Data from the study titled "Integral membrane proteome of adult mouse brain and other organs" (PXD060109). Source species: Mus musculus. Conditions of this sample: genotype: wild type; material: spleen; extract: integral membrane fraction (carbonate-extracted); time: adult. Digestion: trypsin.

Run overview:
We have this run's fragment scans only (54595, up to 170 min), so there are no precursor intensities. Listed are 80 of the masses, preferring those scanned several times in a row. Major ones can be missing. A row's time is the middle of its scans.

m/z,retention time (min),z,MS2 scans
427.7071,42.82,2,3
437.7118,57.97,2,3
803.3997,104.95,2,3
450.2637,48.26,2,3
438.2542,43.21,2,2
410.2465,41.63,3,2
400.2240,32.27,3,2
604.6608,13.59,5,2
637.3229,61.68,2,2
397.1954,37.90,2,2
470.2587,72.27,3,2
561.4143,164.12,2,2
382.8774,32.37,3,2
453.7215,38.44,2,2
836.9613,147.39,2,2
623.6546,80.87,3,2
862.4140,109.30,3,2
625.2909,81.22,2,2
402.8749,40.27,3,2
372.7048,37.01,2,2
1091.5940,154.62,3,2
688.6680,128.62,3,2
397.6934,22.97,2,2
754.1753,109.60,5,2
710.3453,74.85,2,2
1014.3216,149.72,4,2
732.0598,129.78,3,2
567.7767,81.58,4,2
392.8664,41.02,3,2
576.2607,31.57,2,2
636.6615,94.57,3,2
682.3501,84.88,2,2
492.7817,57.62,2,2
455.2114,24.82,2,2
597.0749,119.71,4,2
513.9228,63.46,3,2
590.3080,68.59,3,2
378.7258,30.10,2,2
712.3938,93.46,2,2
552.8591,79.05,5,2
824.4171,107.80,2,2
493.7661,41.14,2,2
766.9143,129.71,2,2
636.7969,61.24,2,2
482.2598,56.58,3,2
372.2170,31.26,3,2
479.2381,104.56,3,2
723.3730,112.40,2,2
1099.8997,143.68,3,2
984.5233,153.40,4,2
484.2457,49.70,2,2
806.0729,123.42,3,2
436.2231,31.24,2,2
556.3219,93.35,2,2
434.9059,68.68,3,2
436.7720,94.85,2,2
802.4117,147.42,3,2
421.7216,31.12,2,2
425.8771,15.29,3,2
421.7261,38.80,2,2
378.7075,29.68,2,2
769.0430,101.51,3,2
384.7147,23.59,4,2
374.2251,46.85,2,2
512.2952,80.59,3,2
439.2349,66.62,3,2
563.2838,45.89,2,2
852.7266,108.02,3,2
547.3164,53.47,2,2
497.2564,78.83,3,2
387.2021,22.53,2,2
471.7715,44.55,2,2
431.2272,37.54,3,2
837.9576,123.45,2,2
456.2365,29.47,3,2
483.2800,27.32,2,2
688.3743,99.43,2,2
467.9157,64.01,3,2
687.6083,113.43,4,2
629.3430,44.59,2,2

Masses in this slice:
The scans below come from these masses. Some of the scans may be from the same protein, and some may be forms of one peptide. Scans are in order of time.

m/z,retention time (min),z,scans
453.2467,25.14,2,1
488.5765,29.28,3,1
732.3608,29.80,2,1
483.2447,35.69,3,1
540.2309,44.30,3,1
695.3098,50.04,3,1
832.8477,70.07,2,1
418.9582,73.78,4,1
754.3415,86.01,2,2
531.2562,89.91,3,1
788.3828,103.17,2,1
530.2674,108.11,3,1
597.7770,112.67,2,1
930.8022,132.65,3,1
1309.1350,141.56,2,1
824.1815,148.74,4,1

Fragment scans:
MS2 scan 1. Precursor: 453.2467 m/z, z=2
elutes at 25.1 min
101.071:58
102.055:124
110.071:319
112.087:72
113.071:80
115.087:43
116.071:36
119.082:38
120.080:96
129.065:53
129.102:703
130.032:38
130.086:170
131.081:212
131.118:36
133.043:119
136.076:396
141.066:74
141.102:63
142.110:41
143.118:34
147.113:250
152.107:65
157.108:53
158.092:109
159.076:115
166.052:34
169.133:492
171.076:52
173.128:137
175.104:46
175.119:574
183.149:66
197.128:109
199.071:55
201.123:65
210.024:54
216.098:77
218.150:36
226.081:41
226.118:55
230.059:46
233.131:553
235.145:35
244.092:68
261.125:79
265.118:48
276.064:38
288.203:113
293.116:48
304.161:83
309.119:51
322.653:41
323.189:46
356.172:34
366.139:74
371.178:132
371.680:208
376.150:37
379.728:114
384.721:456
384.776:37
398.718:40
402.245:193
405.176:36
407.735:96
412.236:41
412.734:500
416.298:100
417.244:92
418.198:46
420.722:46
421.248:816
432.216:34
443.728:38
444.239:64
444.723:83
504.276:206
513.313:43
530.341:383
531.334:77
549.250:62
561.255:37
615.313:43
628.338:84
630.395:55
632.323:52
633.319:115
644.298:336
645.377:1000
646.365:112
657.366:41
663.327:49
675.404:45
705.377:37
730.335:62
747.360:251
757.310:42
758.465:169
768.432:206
Interpreted peaks: {"175.119": "y1+ +R", "288.203": "y2+ +L", "402.245": "y3+ +N", "530.341": "y4+ +K", "645.377": "y5+ +D", "323.189": "y5++", "758.465": "y6+ +I", "379.728": "y6++", "261.125": "b2+ +M(ox)I", "376.150": "b3+ +D", "157.108": "y1-H2O+", "158.092": "y1-NH3+", "513.313": "y4-NH3+", "628.338": "y5-NH3+", "197.128": "b2-CH4SO+", "233.131": "a2+", "421.248": "precursor-CH4SO++", "444.239": "precursor-H2O++", "112.087": "Imm-R-NH3"}
ID: M(ox)IDKNLR
Estimated confidence: 99%
From: Guanine nucleotide-binding protein G(i) subunit alpha-2 (Gnai2, P08752)

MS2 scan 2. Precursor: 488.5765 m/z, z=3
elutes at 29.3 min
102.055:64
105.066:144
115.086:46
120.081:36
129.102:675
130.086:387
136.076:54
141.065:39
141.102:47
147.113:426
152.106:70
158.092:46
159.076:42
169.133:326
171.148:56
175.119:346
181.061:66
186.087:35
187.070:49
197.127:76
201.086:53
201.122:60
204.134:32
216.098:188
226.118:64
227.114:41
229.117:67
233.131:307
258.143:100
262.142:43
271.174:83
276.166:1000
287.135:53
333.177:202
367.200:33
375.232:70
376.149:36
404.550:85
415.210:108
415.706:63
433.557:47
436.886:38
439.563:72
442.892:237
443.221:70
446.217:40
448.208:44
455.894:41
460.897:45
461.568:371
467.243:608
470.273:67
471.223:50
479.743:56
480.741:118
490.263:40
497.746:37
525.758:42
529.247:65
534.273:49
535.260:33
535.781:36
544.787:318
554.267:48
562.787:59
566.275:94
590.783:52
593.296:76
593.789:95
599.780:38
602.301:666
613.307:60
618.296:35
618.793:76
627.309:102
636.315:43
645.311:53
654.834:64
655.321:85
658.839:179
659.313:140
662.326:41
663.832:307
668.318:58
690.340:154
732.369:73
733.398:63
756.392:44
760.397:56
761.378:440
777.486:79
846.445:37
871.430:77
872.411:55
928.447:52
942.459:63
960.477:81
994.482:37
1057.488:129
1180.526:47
Relative to scan 1, the neutral mass is about 558.23 Da heavier. Recurring here: scan 1's b3+. Moved by the same mass, divided by the ion's charge: that scan's y2+ to 846.445 (y7+ here), y3+ to 960.477 (y8+ here), y5++ to 602.301 (y10++ here), y6++ to 658.839 (y11++ here).
Interpreted peaks: {"147.113": "y1+ +K", "333.177": "y3+ +GE", "448.208": "y4+ +D", "846.445": "y7+ +LRE", "960.477": "y8+ +N", "480.741": "y8++", "544.787": "y9++ +K", "602.301": "y10++ +D", "658.839": "y11++ +I", "439.563": "y11+++", "376.149": "b3+ +M(ox)ID", "618.296": "b5+ +KN", "566.275": "b9++", "659.313": "b11++ +GE", "129.102": "y1-H2O+", "130.086": "y1-NH3+", "258.143": "y2-H2O+", "415.210": "y7-NH3++", "942.459": "y8-H2O+", "535.781": "y9-H2O++", "593.296": "y10-H2O++", "593.789": "y10-NH3++", "197.127": "b2-CH4SO+", "233.131": "a2+", "467.243": "precursor-CH4SO+++", "102.055": "Imm-E"}
ID: M(ox)IDKNLREDGEK
Estimated confidence: 99%
From: Guanine nucleotide-binding protein G(i) subunit alpha-2 (Gnai2, P08752)

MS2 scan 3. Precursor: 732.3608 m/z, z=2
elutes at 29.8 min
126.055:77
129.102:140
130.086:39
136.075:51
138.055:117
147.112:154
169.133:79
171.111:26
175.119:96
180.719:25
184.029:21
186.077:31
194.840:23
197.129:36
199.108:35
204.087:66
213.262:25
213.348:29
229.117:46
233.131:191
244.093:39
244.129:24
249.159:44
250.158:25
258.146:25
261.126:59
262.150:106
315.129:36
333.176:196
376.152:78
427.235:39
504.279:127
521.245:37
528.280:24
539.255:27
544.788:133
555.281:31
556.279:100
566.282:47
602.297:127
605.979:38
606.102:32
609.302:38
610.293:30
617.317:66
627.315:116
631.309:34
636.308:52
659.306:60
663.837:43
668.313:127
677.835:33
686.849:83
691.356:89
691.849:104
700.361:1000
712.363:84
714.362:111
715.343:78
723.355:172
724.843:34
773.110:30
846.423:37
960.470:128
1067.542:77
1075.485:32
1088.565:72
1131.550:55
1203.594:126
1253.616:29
The same neutral mass as scan 2, at another charge. Recurring here: scan 2's b3+, b11++, y1+, y3+, y8+, y9++ and y10++.
Interpreted peaks: {"147.112": "y1+ +K", "333.176": "y3+ +GE", "846.423": "y7+", "960.470": "y8+ +N", "1088.565": "y9+ +K", "544.788": "y9++", "1203.594": "y10+ +D", "602.297": "y10++", "261.126": "b2+ +M(ox)I", "376.152": "b3+ +D", "1131.550": "b9+", "659.306": "b11++ +GE", "129.102": "y1-H2O+", "130.086": "y1-NH3+", "258.146": "y2-H2O+", "197.129": "b2-CH4SO+", "1067.542": "b9-CH4SO+", "1253.616": "b11-CH4SO+", "233.131": "a2+", "700.361": "precursor-CH4SO++", "723.355": "precursor-H2O++"}
ID: M(ox)IDKNLREDGEK
Estimated confidence: 99%
From: Guanine nucleotide-binding protein G(i) subunit alpha-2 (Gnai2, P08752)

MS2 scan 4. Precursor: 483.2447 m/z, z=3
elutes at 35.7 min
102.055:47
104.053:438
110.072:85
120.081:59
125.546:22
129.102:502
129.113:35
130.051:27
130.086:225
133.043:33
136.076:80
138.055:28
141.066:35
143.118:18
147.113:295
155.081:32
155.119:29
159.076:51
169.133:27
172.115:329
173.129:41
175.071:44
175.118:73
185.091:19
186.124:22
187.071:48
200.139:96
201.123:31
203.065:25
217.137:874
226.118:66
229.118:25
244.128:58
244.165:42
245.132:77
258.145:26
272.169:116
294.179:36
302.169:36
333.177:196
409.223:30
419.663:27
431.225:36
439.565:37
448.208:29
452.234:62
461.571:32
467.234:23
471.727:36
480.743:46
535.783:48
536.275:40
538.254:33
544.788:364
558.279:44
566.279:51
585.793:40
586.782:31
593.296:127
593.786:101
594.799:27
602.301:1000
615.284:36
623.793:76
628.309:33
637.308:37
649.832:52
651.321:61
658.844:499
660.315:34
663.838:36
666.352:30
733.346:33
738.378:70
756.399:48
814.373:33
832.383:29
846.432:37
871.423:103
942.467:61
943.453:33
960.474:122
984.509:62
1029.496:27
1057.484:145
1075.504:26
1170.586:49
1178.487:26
Compared with scan 3, the neutral mass is about 15.99 Da lighter. Shared peaks include that scan's y1+, y3+, y7+, y8+ and y9++. Shifted by that mass: that scan's b2+ to 245.132.
Interpreted peaks: {"147.113": "y1+ +K", "333.177": "y3+ +GE", "448.208": "y4+ +D", "733.346": "y6+ +RE", "846.432": "y7+ +L", "960.474": "y8+ +N", "480.743": "y8++", "544.788": "y9++ +K", "658.844": "y11++ +ID", "439.565": "y11+++", "245.132": "b2+ +MI", "602.301": "b5+ +DKN", "558.279": "b9++", "129.102": "y1-H2O+", "130.086": "y1-NH3+", "258.145": "y2-H2O+", "942.467": "y8-H2O+", "943.453": "y8-NH3+", "535.783": "y9-H2O++", "536.275": "y9-NH3++", "593.296": "y10-H2O++", "593.786": "y10-NH3++", "649.832": "y11-H2O++", "217.137": "a2+", "159.076": "int. GE-CO", "187.071": "int. GE", "201.123": "int. ID-CO", "229.118": "int. ID", "244.128": "int. DK", "102.055": "Imm-E", "104.053": "Imm-M", "129.113": "Imm-R"}
ID: MIDKNLREDGEK
Estimated confidence: 99%
From: Guanine nucleotide-binding protein G(i) subunit alpha-2 (Gnai2, P08752)

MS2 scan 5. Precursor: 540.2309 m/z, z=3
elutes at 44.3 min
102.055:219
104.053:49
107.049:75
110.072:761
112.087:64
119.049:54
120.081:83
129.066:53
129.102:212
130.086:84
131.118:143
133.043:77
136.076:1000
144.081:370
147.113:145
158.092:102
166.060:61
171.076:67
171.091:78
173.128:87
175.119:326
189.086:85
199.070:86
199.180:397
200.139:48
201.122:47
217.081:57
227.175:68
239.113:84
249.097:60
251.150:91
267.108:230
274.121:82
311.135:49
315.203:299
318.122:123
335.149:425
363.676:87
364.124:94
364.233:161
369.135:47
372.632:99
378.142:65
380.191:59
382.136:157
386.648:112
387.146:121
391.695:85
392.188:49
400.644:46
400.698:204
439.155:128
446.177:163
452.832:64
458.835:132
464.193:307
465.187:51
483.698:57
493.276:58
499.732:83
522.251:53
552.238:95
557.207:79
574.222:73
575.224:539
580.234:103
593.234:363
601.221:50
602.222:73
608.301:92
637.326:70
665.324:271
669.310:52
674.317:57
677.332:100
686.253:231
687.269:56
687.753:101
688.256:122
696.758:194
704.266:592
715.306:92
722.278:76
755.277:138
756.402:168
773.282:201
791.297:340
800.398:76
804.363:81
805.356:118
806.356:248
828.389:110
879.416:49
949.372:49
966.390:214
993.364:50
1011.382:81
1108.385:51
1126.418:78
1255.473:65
Interpreted peaks: {"175.119": "y1+ +R", "335.149": "y2+ +C(cam)", "464.193": "y3+ +E", "593.234": "y4+ +E", "704.266": "y5+ +E(-h2o)", "791.297": "y6+ +S", "1011.382": "y8+ +GY", "1126.418": "y9+ +D", "696.758": "y11++ +HE", "227.175": "b2+ +II", "364.233": "b3+ +H", "493.276": "b4+ +E", "608.301": "b5+ +D", "665.324": "b6+ +G", "828.389": "b7+ +Y", "158.092": "y1-NH3+", "318.122": "y2-NH3+", "446.177": "y3-H2O+", "575.224": "y4-H2O+", "686.253": "y5-H2O+", "773.282": "y6-H2O+", "387.146": "y6-H2O++", "993.364": "y8-H2O+", "687.753": "y11-H2O++", "199.180": "a2+", "637.326": "a6+", "171.076": "int. SE(-h2o)-CO", "199.070": "int. SE(-h2o)", "239.113": "int. HE-CO", "249.097": "int. HE-H2O", "251.150": "int. IH", "267.108": "int. HE", "364.124": "int. HED-H2O", "380.191": "int. IHE", "382.136": "int. HED", "439.155": "int. HEDG", "102.055": "Imm-E", "110.072": "Imm-H", "112.087": "Imm-R-NH3", "133.043": "Imm-C(cam)", "136.076": "Imm-Y", "688.256": "y11-H2O++ isotope"}
ID: IIHEDGYSE(-h2o)EEC(cam)R
Estimated confidence: 55%
Close rivals: IIHEDGYSEE(-h2o)EC(cam)R, probability 25%; IIHEDGYS(-h2o)EEEC(cam)R, probability 10%
The doubt is over which residue is modified.
From: Guanine nucleotide-binding protein G(i) subunit alpha-2 (Gnai2, P08752)

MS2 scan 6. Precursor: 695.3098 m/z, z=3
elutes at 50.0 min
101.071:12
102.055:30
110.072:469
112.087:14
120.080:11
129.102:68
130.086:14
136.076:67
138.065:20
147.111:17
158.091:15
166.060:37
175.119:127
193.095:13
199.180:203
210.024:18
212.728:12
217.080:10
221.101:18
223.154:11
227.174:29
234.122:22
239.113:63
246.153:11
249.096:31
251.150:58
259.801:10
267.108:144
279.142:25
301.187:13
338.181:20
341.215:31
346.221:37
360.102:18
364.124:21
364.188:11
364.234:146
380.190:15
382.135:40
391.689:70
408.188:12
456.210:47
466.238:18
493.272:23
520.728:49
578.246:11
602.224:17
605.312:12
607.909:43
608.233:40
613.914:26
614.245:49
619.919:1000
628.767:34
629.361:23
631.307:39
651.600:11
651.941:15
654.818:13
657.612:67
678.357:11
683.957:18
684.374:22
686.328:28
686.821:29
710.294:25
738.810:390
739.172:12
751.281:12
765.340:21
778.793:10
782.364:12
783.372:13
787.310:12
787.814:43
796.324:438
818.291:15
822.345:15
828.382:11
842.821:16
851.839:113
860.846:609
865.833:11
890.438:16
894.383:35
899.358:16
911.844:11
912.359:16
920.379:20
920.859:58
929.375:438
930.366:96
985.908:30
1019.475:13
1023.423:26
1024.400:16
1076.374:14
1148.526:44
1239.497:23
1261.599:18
Interpreted peaks: {"175.119": "y1+ +R", "338.181": "y2+ +Y", "466.238": "y3+ +Q", "782.364": "y5+ +C(cam)R", "391.689": "y5++", "456.210": "y6++ +E", "520.728": "y7++ +E", "628.767": "y9++ +SE", "710.294": "y10++ +Y", "738.810": "y11++ +G", "796.324": "y12++ +D", "860.846": "y13++ +E", "929.375": "y14++ +H", "619.919": "y14+++", "985.908": "y15++ +I", "657.612": "y15+++", "227.174": "b2+ +II", "364.234": "b3+ +H", "493.272": "b4+ +E", "828.382": "b7+ +DGY", "158.091": "y1-NH3+", "605.312": "y4-NH3+", "765.340": "y5-NH3+", "894.383": "y6-NH3+", "1023.423": "y7-NH3+", "1239.497": "y9-NH3+", "787.310": "y12-H2O++", "787.814": "y12-NH3++", "851.839": "y13-H2O++", "920.379": "y14-H2O++", "920.859": "y14-NH3++", "346.221": "b3-H2O+", "578.246": "b10-H2O++", "199.180": "a2+", "217.080": "int. SE", "223.154": "int. IH-CO", "239.113": "int. HE-CO", "249.096": "int. HE-H2O", "251.150": "int. IH", "267.108": "int. HE", "364.124": "int. HED-H2O", "380.190": "int. IHE", "382.135": "int. HED", "101.071": "Imm-Q", "102.055": "Imm-E", "110.072": "Imm-H", "112.087": "Imm-R-NH3", "136.076": "Imm-Y"}
ID: IIHEDGYSEEEC(cam)RQYR
Estimated confidence: 99%
From: Guanine nucleotide-binding protein G(i) subunit alpha-2 (Gnai2, P08752)

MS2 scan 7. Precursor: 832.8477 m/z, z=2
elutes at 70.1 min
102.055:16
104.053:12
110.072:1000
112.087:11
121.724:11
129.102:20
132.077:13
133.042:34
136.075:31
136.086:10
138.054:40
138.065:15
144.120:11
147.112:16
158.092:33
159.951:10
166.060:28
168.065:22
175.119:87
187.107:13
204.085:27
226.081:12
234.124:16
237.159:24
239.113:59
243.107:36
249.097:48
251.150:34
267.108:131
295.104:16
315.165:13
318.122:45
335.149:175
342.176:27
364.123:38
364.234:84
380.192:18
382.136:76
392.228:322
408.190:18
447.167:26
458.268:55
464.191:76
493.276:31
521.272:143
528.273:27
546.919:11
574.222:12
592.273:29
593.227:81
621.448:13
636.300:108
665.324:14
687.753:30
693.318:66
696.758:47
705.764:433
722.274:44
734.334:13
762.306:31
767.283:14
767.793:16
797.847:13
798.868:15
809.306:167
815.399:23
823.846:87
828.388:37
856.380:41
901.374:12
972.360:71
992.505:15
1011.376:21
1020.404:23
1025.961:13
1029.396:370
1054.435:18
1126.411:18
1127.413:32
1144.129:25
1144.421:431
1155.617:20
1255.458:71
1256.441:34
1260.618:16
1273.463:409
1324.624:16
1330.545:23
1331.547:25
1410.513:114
Interpreted peaks: {"175.119": "y1+ +R", "335.149": "y2+ +C(cam)", "464.191": "y3+ +E", "593.227": "y4+ +E", "722.274": "y5+ +E", "809.306": "y6+ +S", "972.360": "y7+ +Y", "1029.396": "y8+ +G", "1144.421": "y9+ +D", "1273.463": "y10+ +E", "1410.513": "y11+ +H", "705.764": "y11++", "762.306": "y12++ +I", "392.228": "b3+ +(fo)-IIH", "521.272": "b4+ +E", "636.300": "b5+ +D", "693.318": "b6+ +G", "856.380": "b7+ +Y", "1330.545": "b11+", "158.092": "y1-NH3+", "318.122": "y2-NH3+", "447.167": "y3-NH3+", "1011.376": "y8-H2O+", "1126.411": "y9-H2O+", "1255.458": "y10-H2O+", "1256.441": "y10-NH3+", "696.758": "y11-H2O++", "237.159": "b2-H2O+", "1054.435": "b9-H2O+", "364.234": "a3+", "493.276": "a4+", "665.324": "a6+", "828.388": "a7+", "823.846": "precursor-H2O++", "239.113": "int. HE-CO", "249.097": "int. HE-H2O", "251.150": "int. IH", "267.108": "int. HE", "364.123": "int. HED-H2O", "380.192": "int. IHE", "382.136": "int. HED", "102.055": "Imm-E", "110.072": "Imm-H", "112.087": "Imm-R-NH3", "133.042": "Imm-C(cam)", "136.075": "Imm-Y", "1331.547": "b11+ isotope"}
ID: (fo)-IIHEDGYSEEEC(cam)R
Estimated confidence: 90%
From: Guanine nucleotide-binding protein G(i) subunit alpha-2 (Gnai2, P08752)

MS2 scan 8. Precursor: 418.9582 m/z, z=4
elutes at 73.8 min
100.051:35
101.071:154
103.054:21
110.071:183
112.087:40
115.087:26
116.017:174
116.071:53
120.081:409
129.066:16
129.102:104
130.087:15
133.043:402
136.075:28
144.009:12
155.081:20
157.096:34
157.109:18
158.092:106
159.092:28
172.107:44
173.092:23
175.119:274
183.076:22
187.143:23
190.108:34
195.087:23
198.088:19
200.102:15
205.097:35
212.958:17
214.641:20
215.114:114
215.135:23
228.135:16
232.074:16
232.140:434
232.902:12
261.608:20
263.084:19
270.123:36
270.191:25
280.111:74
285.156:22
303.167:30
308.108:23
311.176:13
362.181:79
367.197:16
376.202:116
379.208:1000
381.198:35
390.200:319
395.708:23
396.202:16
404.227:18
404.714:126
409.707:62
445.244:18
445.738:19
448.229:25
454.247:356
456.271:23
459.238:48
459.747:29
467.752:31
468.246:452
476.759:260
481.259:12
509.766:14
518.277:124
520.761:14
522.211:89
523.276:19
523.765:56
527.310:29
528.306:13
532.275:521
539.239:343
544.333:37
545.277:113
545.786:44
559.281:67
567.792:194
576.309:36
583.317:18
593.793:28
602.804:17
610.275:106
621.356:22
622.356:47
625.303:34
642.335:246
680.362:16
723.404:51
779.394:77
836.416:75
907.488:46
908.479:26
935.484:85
Interpreted peaks: {"175.119": "y1+ +R", "232.140": "y2+ +G", "379.208": "y3+ +F", "190.108": "y3++", "539.239": "y4+ +C(cam)", "270.123": "y4++", "610.275": "y5+ +A", "270.191": "b2+ +RL", "456.271": "b3+ +W", "527.310": "b4+ +A", "642.335": "b5+ +D", "779.394": "b6+ +H", "390.200": "b6++", "836.416": "b7+ +G", "935.484": "b8+ +V", "468.246": "b8++", "532.275": "b9++ +Q", "567.792": "b10++ +A", "157.109": "y1-H2O+", "158.092": "y1-NH3+", "215.114": "y2-NH3+", "362.181": "y3-NH3+", "522.211": "y4-NH3+", "261.608": "y4-NH3++", "625.303": "b5-NH3+", "381.198": "b6-H2O++", "409.707": "b7-H2O++", "459.238": "b8-H2O++", "523.765": "b9-NH3++", "559.281": "b10-NH3++", "907.488": "a8+", "129.102": "int. GV-CO", "157.096": "int. GV", "172.107": "int. QA-CO", "195.087": "int. HG", "200.102": "int. QA", "205.097": "int. FG", "228.135": "int. VQ", "232.074": "int. AC(cam)", "280.111": "int. C(cam)F-CO", "285.156": "int. GVQ", "308.108": "int. C(cam)F", "101.071": "Imm-Q", "110.071": "Imm-H", "112.087": "Imm-R-NH3", "120.081": "Imm-F", "133.043": "Imm-C(cam)", "159.092": "Imm-W"}
ID: RLWADHGVQAC(cam)FGR
Estimated confidence: 99%
From: Guanine nucleotide-binding protein G(i) subunit alpha-2 (Gnai2, P08752)

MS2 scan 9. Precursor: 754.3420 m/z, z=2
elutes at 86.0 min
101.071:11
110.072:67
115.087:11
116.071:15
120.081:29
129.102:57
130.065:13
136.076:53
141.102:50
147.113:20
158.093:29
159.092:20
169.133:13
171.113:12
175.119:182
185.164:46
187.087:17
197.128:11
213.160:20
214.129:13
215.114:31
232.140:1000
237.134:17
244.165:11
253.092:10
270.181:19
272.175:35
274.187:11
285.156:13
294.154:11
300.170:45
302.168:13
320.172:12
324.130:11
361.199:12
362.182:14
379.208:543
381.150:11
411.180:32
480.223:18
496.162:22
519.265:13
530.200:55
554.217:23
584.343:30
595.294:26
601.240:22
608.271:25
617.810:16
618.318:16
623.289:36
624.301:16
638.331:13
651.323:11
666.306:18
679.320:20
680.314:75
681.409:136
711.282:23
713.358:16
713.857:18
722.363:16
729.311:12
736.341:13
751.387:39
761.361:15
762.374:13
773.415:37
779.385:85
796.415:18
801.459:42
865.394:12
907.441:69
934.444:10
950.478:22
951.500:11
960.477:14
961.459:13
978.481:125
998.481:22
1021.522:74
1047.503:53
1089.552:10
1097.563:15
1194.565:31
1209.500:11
Against scan 8, this peptide measures about 165.13 Da lighter. The peaks in common include scan 8's y1+, y2+ and y3+.
Interpreted peaks: {"175.119": "y1+ +R", "232.140": "y2+ +G", "379.208": "y3+ +F", "530.200": "y4+ +C(triox)", "601.240": "y5+ +A", "300.170": "b2+ +LW", "623.289": "b5+ +ADH", "680.314": "b6+ +G", "779.385": "b7+ +V", "907.441": "b8+ +Q", "978.481": "b9+ +A", "158.093": "y1-NH3+", "214.129": "y2-H2O+", "215.114": "y2-NH3+", "361.199": "y3-H2O+", "362.182": "y3-NH3+", "961.459": "b9-NH3+", "272.175": "a2+", "595.294": "a5+", "751.387": "a7+", "950.478": "a9+", "253.092": "int. DH", "285.156": "int. GVQ", "294.154": "int. HGV", "324.130": "int. ADH", "381.150": "int. ADHG", "101.071": "Imm-Q", "110.072": "Imm-H", "120.081": "Imm-F", "159.092": "Imm-W"}
ID: LWADHGVQAC(triox)FGR
Estimated confidence: 90%
From: Guanine nucleotide-binding protein G(i) subunit alpha-2 (Gnai2, P08752)

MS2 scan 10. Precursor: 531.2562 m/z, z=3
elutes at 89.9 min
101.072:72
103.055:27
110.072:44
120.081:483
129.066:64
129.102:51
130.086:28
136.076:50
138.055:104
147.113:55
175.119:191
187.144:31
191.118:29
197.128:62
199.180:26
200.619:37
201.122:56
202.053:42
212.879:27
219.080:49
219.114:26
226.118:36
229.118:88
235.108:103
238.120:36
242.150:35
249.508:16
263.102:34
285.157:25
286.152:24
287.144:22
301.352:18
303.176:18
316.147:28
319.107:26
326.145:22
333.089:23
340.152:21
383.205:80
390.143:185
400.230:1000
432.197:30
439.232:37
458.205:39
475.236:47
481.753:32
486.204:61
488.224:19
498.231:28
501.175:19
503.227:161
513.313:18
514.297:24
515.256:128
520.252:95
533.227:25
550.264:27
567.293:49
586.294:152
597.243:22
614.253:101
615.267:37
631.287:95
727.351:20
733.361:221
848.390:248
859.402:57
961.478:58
Interpreted peaks: {"175.119": "y1+ +R", "303.176": "y2+ +Q", "400.230": "y3+ +P", "200.619": "y3++", "515.256": "y4+ +D", "586.294": "y5+ +A", "733.361": "y6+ +F", "848.390": "y7+ +D", "961.478": "y8+ +I", "219.080": "b2+ +AM(ox)", "390.143": "b4+ +GN", "503.227": "b5+ +L", "631.287": "b6+ +Q", "859.402": "b8+ +ID", "286.152": "y2-NH3+", "383.205": "y3-NH3+", "498.231": "y4-NH3+", "326.145": "b4-CH4SO+", "439.232": "b5-CH4SO+", "486.204": "b5-NH3+", "614.253": "b6-NH3+", "727.351": "b7-NH3+", "475.236": "a5+", "191.118": "int. FA-CO", "201.122": "int. ID-CO", "219.114": "int. FA", "226.118": "int. PQ", "229.118": "int. ID", "235.108": "int. DF-CO", "242.150": "int. LQ", "263.102": "int. DF", "285.157": "int. GNL", "319.107": "int. M(ox)GN", "101.072": "Imm-Q", "120.081": "Imm-F"}
ID: AM(ox)GNLQIDFADPQR
Estimated confidence: 99%
From: Guanine nucleotide-binding protein G(i) subunit alpha-2 (Gnai2, P08752)

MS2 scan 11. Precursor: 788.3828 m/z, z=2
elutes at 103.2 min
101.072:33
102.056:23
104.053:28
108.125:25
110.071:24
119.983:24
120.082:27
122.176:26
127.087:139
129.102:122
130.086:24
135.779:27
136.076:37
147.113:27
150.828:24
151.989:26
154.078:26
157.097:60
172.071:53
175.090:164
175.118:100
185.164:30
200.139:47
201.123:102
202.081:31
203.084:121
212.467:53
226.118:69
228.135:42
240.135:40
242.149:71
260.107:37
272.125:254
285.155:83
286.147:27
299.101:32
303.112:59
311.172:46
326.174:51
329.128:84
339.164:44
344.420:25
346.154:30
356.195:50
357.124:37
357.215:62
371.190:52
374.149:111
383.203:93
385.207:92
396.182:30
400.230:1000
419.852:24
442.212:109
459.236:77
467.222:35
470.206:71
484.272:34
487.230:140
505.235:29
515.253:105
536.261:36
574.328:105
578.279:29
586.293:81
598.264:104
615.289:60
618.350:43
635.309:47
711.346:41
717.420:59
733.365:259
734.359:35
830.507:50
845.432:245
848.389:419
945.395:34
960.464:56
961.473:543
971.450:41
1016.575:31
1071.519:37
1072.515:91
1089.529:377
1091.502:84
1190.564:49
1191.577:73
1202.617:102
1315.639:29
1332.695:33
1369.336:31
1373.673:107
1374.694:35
Against scan 10, this peptide measures about 16.00 Da lighter. Recurring here: that scan's y1+, y3+, y4+, y5+, y6+, y7+ and y8+. Moved by the same mass: scan 10's b2+ to 203.084, b4+ to 374.149, b5+ to 487.230, b6+ to 615.289.
Interpreted peaks: {"175.118": "y1+ +R", "400.230": "y3+ +PQ", "515.253": "y4+ +D", "586.293": "y5+ +A", "733.365": "y6+ +F", "848.389": "y7+ +D", "961.473": "y8+ +I", "1089.529": "y9+ +Q", "1202.617": "y10+ +L", "1373.673": "y12+ +GN", "203.084": "b2+ +AM", "260.107": "b3+ +G", "374.149": "b4+ +N", "487.230": "b5+ +L", "615.289": "b6+ +Q", "286.147": "y2-NH3+", "383.203": "y3-NH3+", "1071.519": "y9-H2O+", "1072.515": "y9-NH3+", "536.261": "y9-H2O++", "357.124": "b4-NH3+", "470.206": "b5-NH3+", "598.264": "b6-NH3+", "711.346": "b7-NH3+", "175.090": "a2+", "346.154": "a4+", "459.236": "a5+", "172.071": "int. GN", "200.139": "int. NL-CO", "226.118": "int. PQ", "228.135": "int. NL", "242.149": "int. LQ", "285.155": "int. GNL", "303.112": "int. MGN", "356.195": "int. NLQ", "101.072": "Imm-Q", "104.053": "Imm-M", "120.082": "Imm-F"}
ID: AMGNLQIDFADPQR
Estimated confidence: 99%
From: Guanine nucleotide-binding protein G(i) subunit alpha-2 (Gnai2, P08752)

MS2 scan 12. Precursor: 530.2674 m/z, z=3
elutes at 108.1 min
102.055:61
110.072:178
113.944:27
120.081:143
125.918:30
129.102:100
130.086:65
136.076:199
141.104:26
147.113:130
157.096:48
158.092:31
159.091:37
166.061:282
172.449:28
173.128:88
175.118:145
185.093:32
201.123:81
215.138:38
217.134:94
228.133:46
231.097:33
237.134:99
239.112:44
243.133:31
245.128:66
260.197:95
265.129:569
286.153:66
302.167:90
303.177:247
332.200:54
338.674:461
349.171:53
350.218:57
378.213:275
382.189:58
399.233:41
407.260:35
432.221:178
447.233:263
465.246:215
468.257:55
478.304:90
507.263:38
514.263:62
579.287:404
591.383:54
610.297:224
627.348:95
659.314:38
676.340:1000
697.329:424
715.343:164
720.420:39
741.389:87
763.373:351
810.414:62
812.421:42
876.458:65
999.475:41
Interpreted peaks: no assignments
ID: no peptide assigned

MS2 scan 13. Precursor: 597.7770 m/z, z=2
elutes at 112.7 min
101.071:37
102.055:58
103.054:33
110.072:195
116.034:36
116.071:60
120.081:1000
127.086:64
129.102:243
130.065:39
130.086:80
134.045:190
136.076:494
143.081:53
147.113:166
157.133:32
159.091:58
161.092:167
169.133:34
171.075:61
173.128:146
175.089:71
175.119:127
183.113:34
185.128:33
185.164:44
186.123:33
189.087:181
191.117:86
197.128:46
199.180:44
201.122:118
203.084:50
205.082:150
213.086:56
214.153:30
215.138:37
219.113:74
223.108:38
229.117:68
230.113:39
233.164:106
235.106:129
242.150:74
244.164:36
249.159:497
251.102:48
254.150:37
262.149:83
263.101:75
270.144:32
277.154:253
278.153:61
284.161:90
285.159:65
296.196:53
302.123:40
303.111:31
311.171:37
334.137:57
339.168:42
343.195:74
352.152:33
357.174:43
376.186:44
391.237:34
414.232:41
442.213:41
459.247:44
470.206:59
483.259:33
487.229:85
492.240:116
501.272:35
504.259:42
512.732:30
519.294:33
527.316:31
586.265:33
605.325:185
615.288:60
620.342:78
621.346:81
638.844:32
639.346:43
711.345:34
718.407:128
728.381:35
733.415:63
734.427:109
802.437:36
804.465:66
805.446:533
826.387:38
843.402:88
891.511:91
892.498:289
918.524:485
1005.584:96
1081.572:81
Against scan 11, this peptide measures about 381.21 Da lighter. Recurring here: scan 11's b2+, b5+ and b6+. Shifted by that mass: that scan's y4+ to 134.045 (y1+ here), y5+ to 205.082 (y2+ here), y6+ to 352.152 (y3+ here).
Interpreted peaks: {"134.045": "y1+ +D", "205.082": "y2+ +A", "352.152": "y3+ +F", "203.084": "b2+ +AM", "487.229": "b5+ +GNL", "615.288": "b6+ +Q", "728.381": "b7+ +I", "843.402": "b8+ +D", "116.034": "y1-H2O+", "334.137": "y3-H2O+", "470.206": "b5-NH3+", "711.345": "b7-NH3+", "826.387": "b8-NH3+", "175.089": "a2+", "101.071": "Imm-Q", "120.081": "Imm-F"}
ID: AMGNLQIDFAD
Estimated confidence: 85%
From: Guanine nucleotide-binding protein G(i) subunit alpha-2 (Gnai2, P08752)

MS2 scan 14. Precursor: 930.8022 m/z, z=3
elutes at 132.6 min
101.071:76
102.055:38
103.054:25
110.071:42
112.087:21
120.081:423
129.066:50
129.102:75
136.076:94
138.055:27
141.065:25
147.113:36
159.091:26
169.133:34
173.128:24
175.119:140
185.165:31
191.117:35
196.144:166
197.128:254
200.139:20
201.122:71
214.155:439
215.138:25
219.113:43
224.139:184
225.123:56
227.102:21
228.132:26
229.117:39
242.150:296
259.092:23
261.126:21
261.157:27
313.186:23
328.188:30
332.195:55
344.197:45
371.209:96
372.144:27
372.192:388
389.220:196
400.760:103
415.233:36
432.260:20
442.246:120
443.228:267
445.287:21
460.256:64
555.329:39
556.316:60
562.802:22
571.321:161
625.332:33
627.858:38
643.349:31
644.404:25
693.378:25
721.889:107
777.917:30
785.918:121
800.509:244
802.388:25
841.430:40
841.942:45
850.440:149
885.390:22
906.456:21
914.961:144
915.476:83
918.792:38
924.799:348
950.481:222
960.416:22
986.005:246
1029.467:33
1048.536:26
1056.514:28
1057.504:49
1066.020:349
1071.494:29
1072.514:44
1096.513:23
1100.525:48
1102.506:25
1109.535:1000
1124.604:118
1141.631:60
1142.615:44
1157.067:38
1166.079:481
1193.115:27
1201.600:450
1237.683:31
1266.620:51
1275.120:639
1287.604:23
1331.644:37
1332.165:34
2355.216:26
Interpreted peaks: {"175.119": "y1+ +R", "800.509": "y7+", "400.760": "y7++", "1141.631": "y10+ +PED", "571.321": "y10++", "627.858": "y11++ +L", "693.378": "y12++ +M", "721.889": "y13++ +G", "785.918": "y14++ +Q", "850.440": "y15++ +E", "914.961": "y16++ +E", "950.481": "y17++ +A", "986.005": "y18++ +A", "1066.020": "y19++ +C(cam)", "1109.535": "y20++ +S", "1166.079": "y21++ +L", "1201.600": "y22++ +A", "1275.120": "y23++ +F", "1331.644": "y24++ +L", "242.150": "b2+ +QL", "389.220": "b3+ +F", "460.256": "b4+ +A", "1124.604": "y10-NH3+", "562.802": "y10-NH3++", "1237.683": "y11-NH3+", "841.430": "y15-H2O++", "841.942": "y15-NH3++", "906.456": "y16-NH3++", "1057.504": "y19-NH3++", "1100.525": "y20-H2O++", "1157.067": "y21-H2O++", "1266.620": "y23-NH3++", "224.139": "b2-H2O+", "225.123": "b2-NH3+", "371.209": "b3-H2O+", "372.192": "b3-NH3+", "442.246": "b4-H2O+", "443.228": "b4-NH3+", "555.329": "b5-H2O+", "556.316": "b5-NH3+", "643.349": "b6-NH3+", "802.388": "b7-H2O+", "101.071": "a1+", "214.155": "a2+", "432.260": "a4+", "924.799": "precursor-H2O+++", "173.128": "int. LS-CO", "191.117": "int. FA-CO", "201.122": "int. LS", "219.113": "int. FA", "227.102": "int. PE", "229.117": "int. DL", "259.092": "int. EE", "261.157": "int. LF", "332.195": "int. LFA", "102.055": "Imm-E", "112.087": "Imm-R-NH3", "120.081": "Imm-F"}
ID: QLFALSC(cam)AAEEQGMLPEDLSGVIRR
Estimated confidence: 99%
From: Guanine nucleotide-binding protein G(i) subunit alpha-2 (Gnai2, P08752)

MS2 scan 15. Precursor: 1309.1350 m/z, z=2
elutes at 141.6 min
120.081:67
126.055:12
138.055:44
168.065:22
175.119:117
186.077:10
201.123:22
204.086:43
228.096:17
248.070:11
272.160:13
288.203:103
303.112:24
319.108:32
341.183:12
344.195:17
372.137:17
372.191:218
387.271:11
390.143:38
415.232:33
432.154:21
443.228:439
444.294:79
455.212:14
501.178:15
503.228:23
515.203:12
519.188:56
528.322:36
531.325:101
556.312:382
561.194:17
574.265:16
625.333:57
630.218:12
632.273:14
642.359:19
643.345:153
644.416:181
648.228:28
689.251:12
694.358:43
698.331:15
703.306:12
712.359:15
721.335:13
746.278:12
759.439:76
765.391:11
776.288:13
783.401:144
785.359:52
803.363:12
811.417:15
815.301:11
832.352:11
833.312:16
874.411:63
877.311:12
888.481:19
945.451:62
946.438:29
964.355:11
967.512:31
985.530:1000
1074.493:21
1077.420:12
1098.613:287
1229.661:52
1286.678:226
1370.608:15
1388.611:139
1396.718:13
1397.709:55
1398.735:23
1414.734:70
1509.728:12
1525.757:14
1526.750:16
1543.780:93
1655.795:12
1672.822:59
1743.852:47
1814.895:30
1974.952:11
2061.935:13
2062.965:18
Interpreted peaks: {"175.119": "y1+ +R", "288.203": "y2+ +I", "387.271": "y3+ +V", "444.294": "y4+ +G", "531.325": "y5+ +S", "644.416": "y6+ +L", "759.439": "y7+ +D", "888.481": "y8+ +E", "985.530": "y9+ +P", "1098.613": "y10+ +L", "1229.661": "y11+ +M", "1286.678": "y12+ +G", "1414.734": "y13+ +Q", "1543.780": "y14+ +E", "1672.822": "y15+ +E", "1743.852": "y16+ +A", "1814.895": "y17+ +A", "372.191": "b3+ +(pyro)-QLF", "443.228": "b4+ +A", "556.312": "b5+ +L", "643.345": "b6+ +S", "874.411": "b8+ +C(cam)A", "945.451": "b9+ +A", "1074.493": "b10+ +E", "1388.611": "b13+ +EQG", "967.512": "y9-H2O+", "1396.718": "y13-H2O+", "1397.709": "y13-NH3+", "1525.757": "y14-H2O+", "1526.750": "y14-NH3+", "1655.795": "y15-NH3+", "625.333": "b6-H2O+", "785.359": "b7-H2O+", "1370.608": "b13-H2O+", "344.195": "a3+", "415.232": "a4+", "201.123": "int. LS", "248.070": "int. SC(cam)", "272.160": "int. ALS", "303.112": "int. C(cam)AA", "319.108": "int. SC(cam)A", "390.143": "int. SC(cam)AA", "432.154": "int. C(cam)AAE", "455.212": "int. LPED", "120.081": "Imm-F"}
ID: (pyro)-QLFALSC(cam)AAEEQGMLPEDLSGVIR
Estimated confidence: 99%
From: Guanine nucleotide-binding protein G(i) subunit alpha-2 (Gnai2, P08752)

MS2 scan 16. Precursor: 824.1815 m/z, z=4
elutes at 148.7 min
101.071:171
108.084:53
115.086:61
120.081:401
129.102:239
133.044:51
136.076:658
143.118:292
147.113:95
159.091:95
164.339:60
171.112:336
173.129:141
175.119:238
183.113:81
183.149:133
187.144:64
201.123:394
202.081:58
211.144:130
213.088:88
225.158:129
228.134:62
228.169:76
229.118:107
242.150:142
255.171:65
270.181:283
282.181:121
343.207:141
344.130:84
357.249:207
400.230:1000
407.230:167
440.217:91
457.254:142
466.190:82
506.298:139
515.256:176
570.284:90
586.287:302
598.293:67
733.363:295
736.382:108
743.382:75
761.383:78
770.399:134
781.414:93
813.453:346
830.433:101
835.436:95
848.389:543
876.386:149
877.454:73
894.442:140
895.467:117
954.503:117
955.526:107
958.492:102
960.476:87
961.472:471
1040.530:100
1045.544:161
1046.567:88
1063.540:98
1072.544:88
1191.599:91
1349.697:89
Against scan 11, the neutral mass is about 1717.95 Da heavier. The peaks in common include that scan's y1+, y3+, y4+, y6+, y7+ and y8+.
Interpreted peaks: {"175.119": "y1+ +R", "400.230": "y3+ +PQ", "515.256": "y4+ +D", "733.363": "y6+ +FA", "848.389": "y7+ +D", "961.472": "y8+ +I", "171.112": "b2+ +AV", "270.181": "b3+ +V", "1063.540": "b10+", "830.433": "b8-H2O+", "143.118": "a2+", "173.129": "int. SI-CO", "183.113": "int. SI-H2O", "201.123": "int. SI", "202.081": "int. SN", "213.088": "int. DP", "228.134": "int. NL", "228.169": "int. VK", "229.118": "int. ID", "242.150": "int. IQ", "466.190": "int. YSNT", "101.071": "Imm-Q", "120.081": "Imm-F", "136.076": "Imm-Y"}
ID: AVVYSNTIQSIMAIVKAMGNLQIDFADPQR
Estimated confidence: 90%
From: Guanine nucleotide-binding protein G(i) subunit alpha-2 (Gnai2, P08752)

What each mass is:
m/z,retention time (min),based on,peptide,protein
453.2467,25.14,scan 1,M(ox)IDKNLR,Gnai2
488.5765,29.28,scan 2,M(ox)IDKNLREDGEK,Gnai2
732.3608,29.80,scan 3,M(ox)IDKNLREDGEK,Gnai2
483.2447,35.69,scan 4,MIDKNLREDGEK,Gnai2
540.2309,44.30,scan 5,IIHEDGYSE(-h2o)EEC(cam)R (site uncertain),Gnai2
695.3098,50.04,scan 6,IIHEDGYSEEEC(cam)RQYR,Gnai2
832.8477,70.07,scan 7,(fo)-IIHEDGYSEEEC(cam)R,Gnai2
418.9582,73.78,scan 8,RLWADHGVQAC(cam)FGR,Gnai2
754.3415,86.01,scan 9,LWADHGVQAC(triox)FGR,Gnai2
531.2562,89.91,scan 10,AM(ox)GNLQIDFADPQR,Gnai2
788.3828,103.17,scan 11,AMGNLQIDFADPQR,Gnai2
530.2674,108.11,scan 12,unknown,-
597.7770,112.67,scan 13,AMGNLQIDFAD,Gnai2
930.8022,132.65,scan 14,QLFALSC(cam)AAEEQGMLPEDLSGVIRR,Gnai2
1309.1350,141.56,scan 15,(pyro)-QLFALSC(cam)AAEEQGMLPEDLSGVIR,Gnai2
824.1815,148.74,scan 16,AVVYSNTIQSIMAIVKAMGNLQIDFADPQR,Gnai2

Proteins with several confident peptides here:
- Scans 1, 2, 3, 4, 5, 6, 7, 8, 9, 10, 11, 13, 14, 15 and 16: 11 peptides of Guanine nucleotide-binding protein G(i) subunit alpha-2 (Gnai2, P08752). These scans cover residues 18-29, 55-100 and 106-143 of its 355 residues.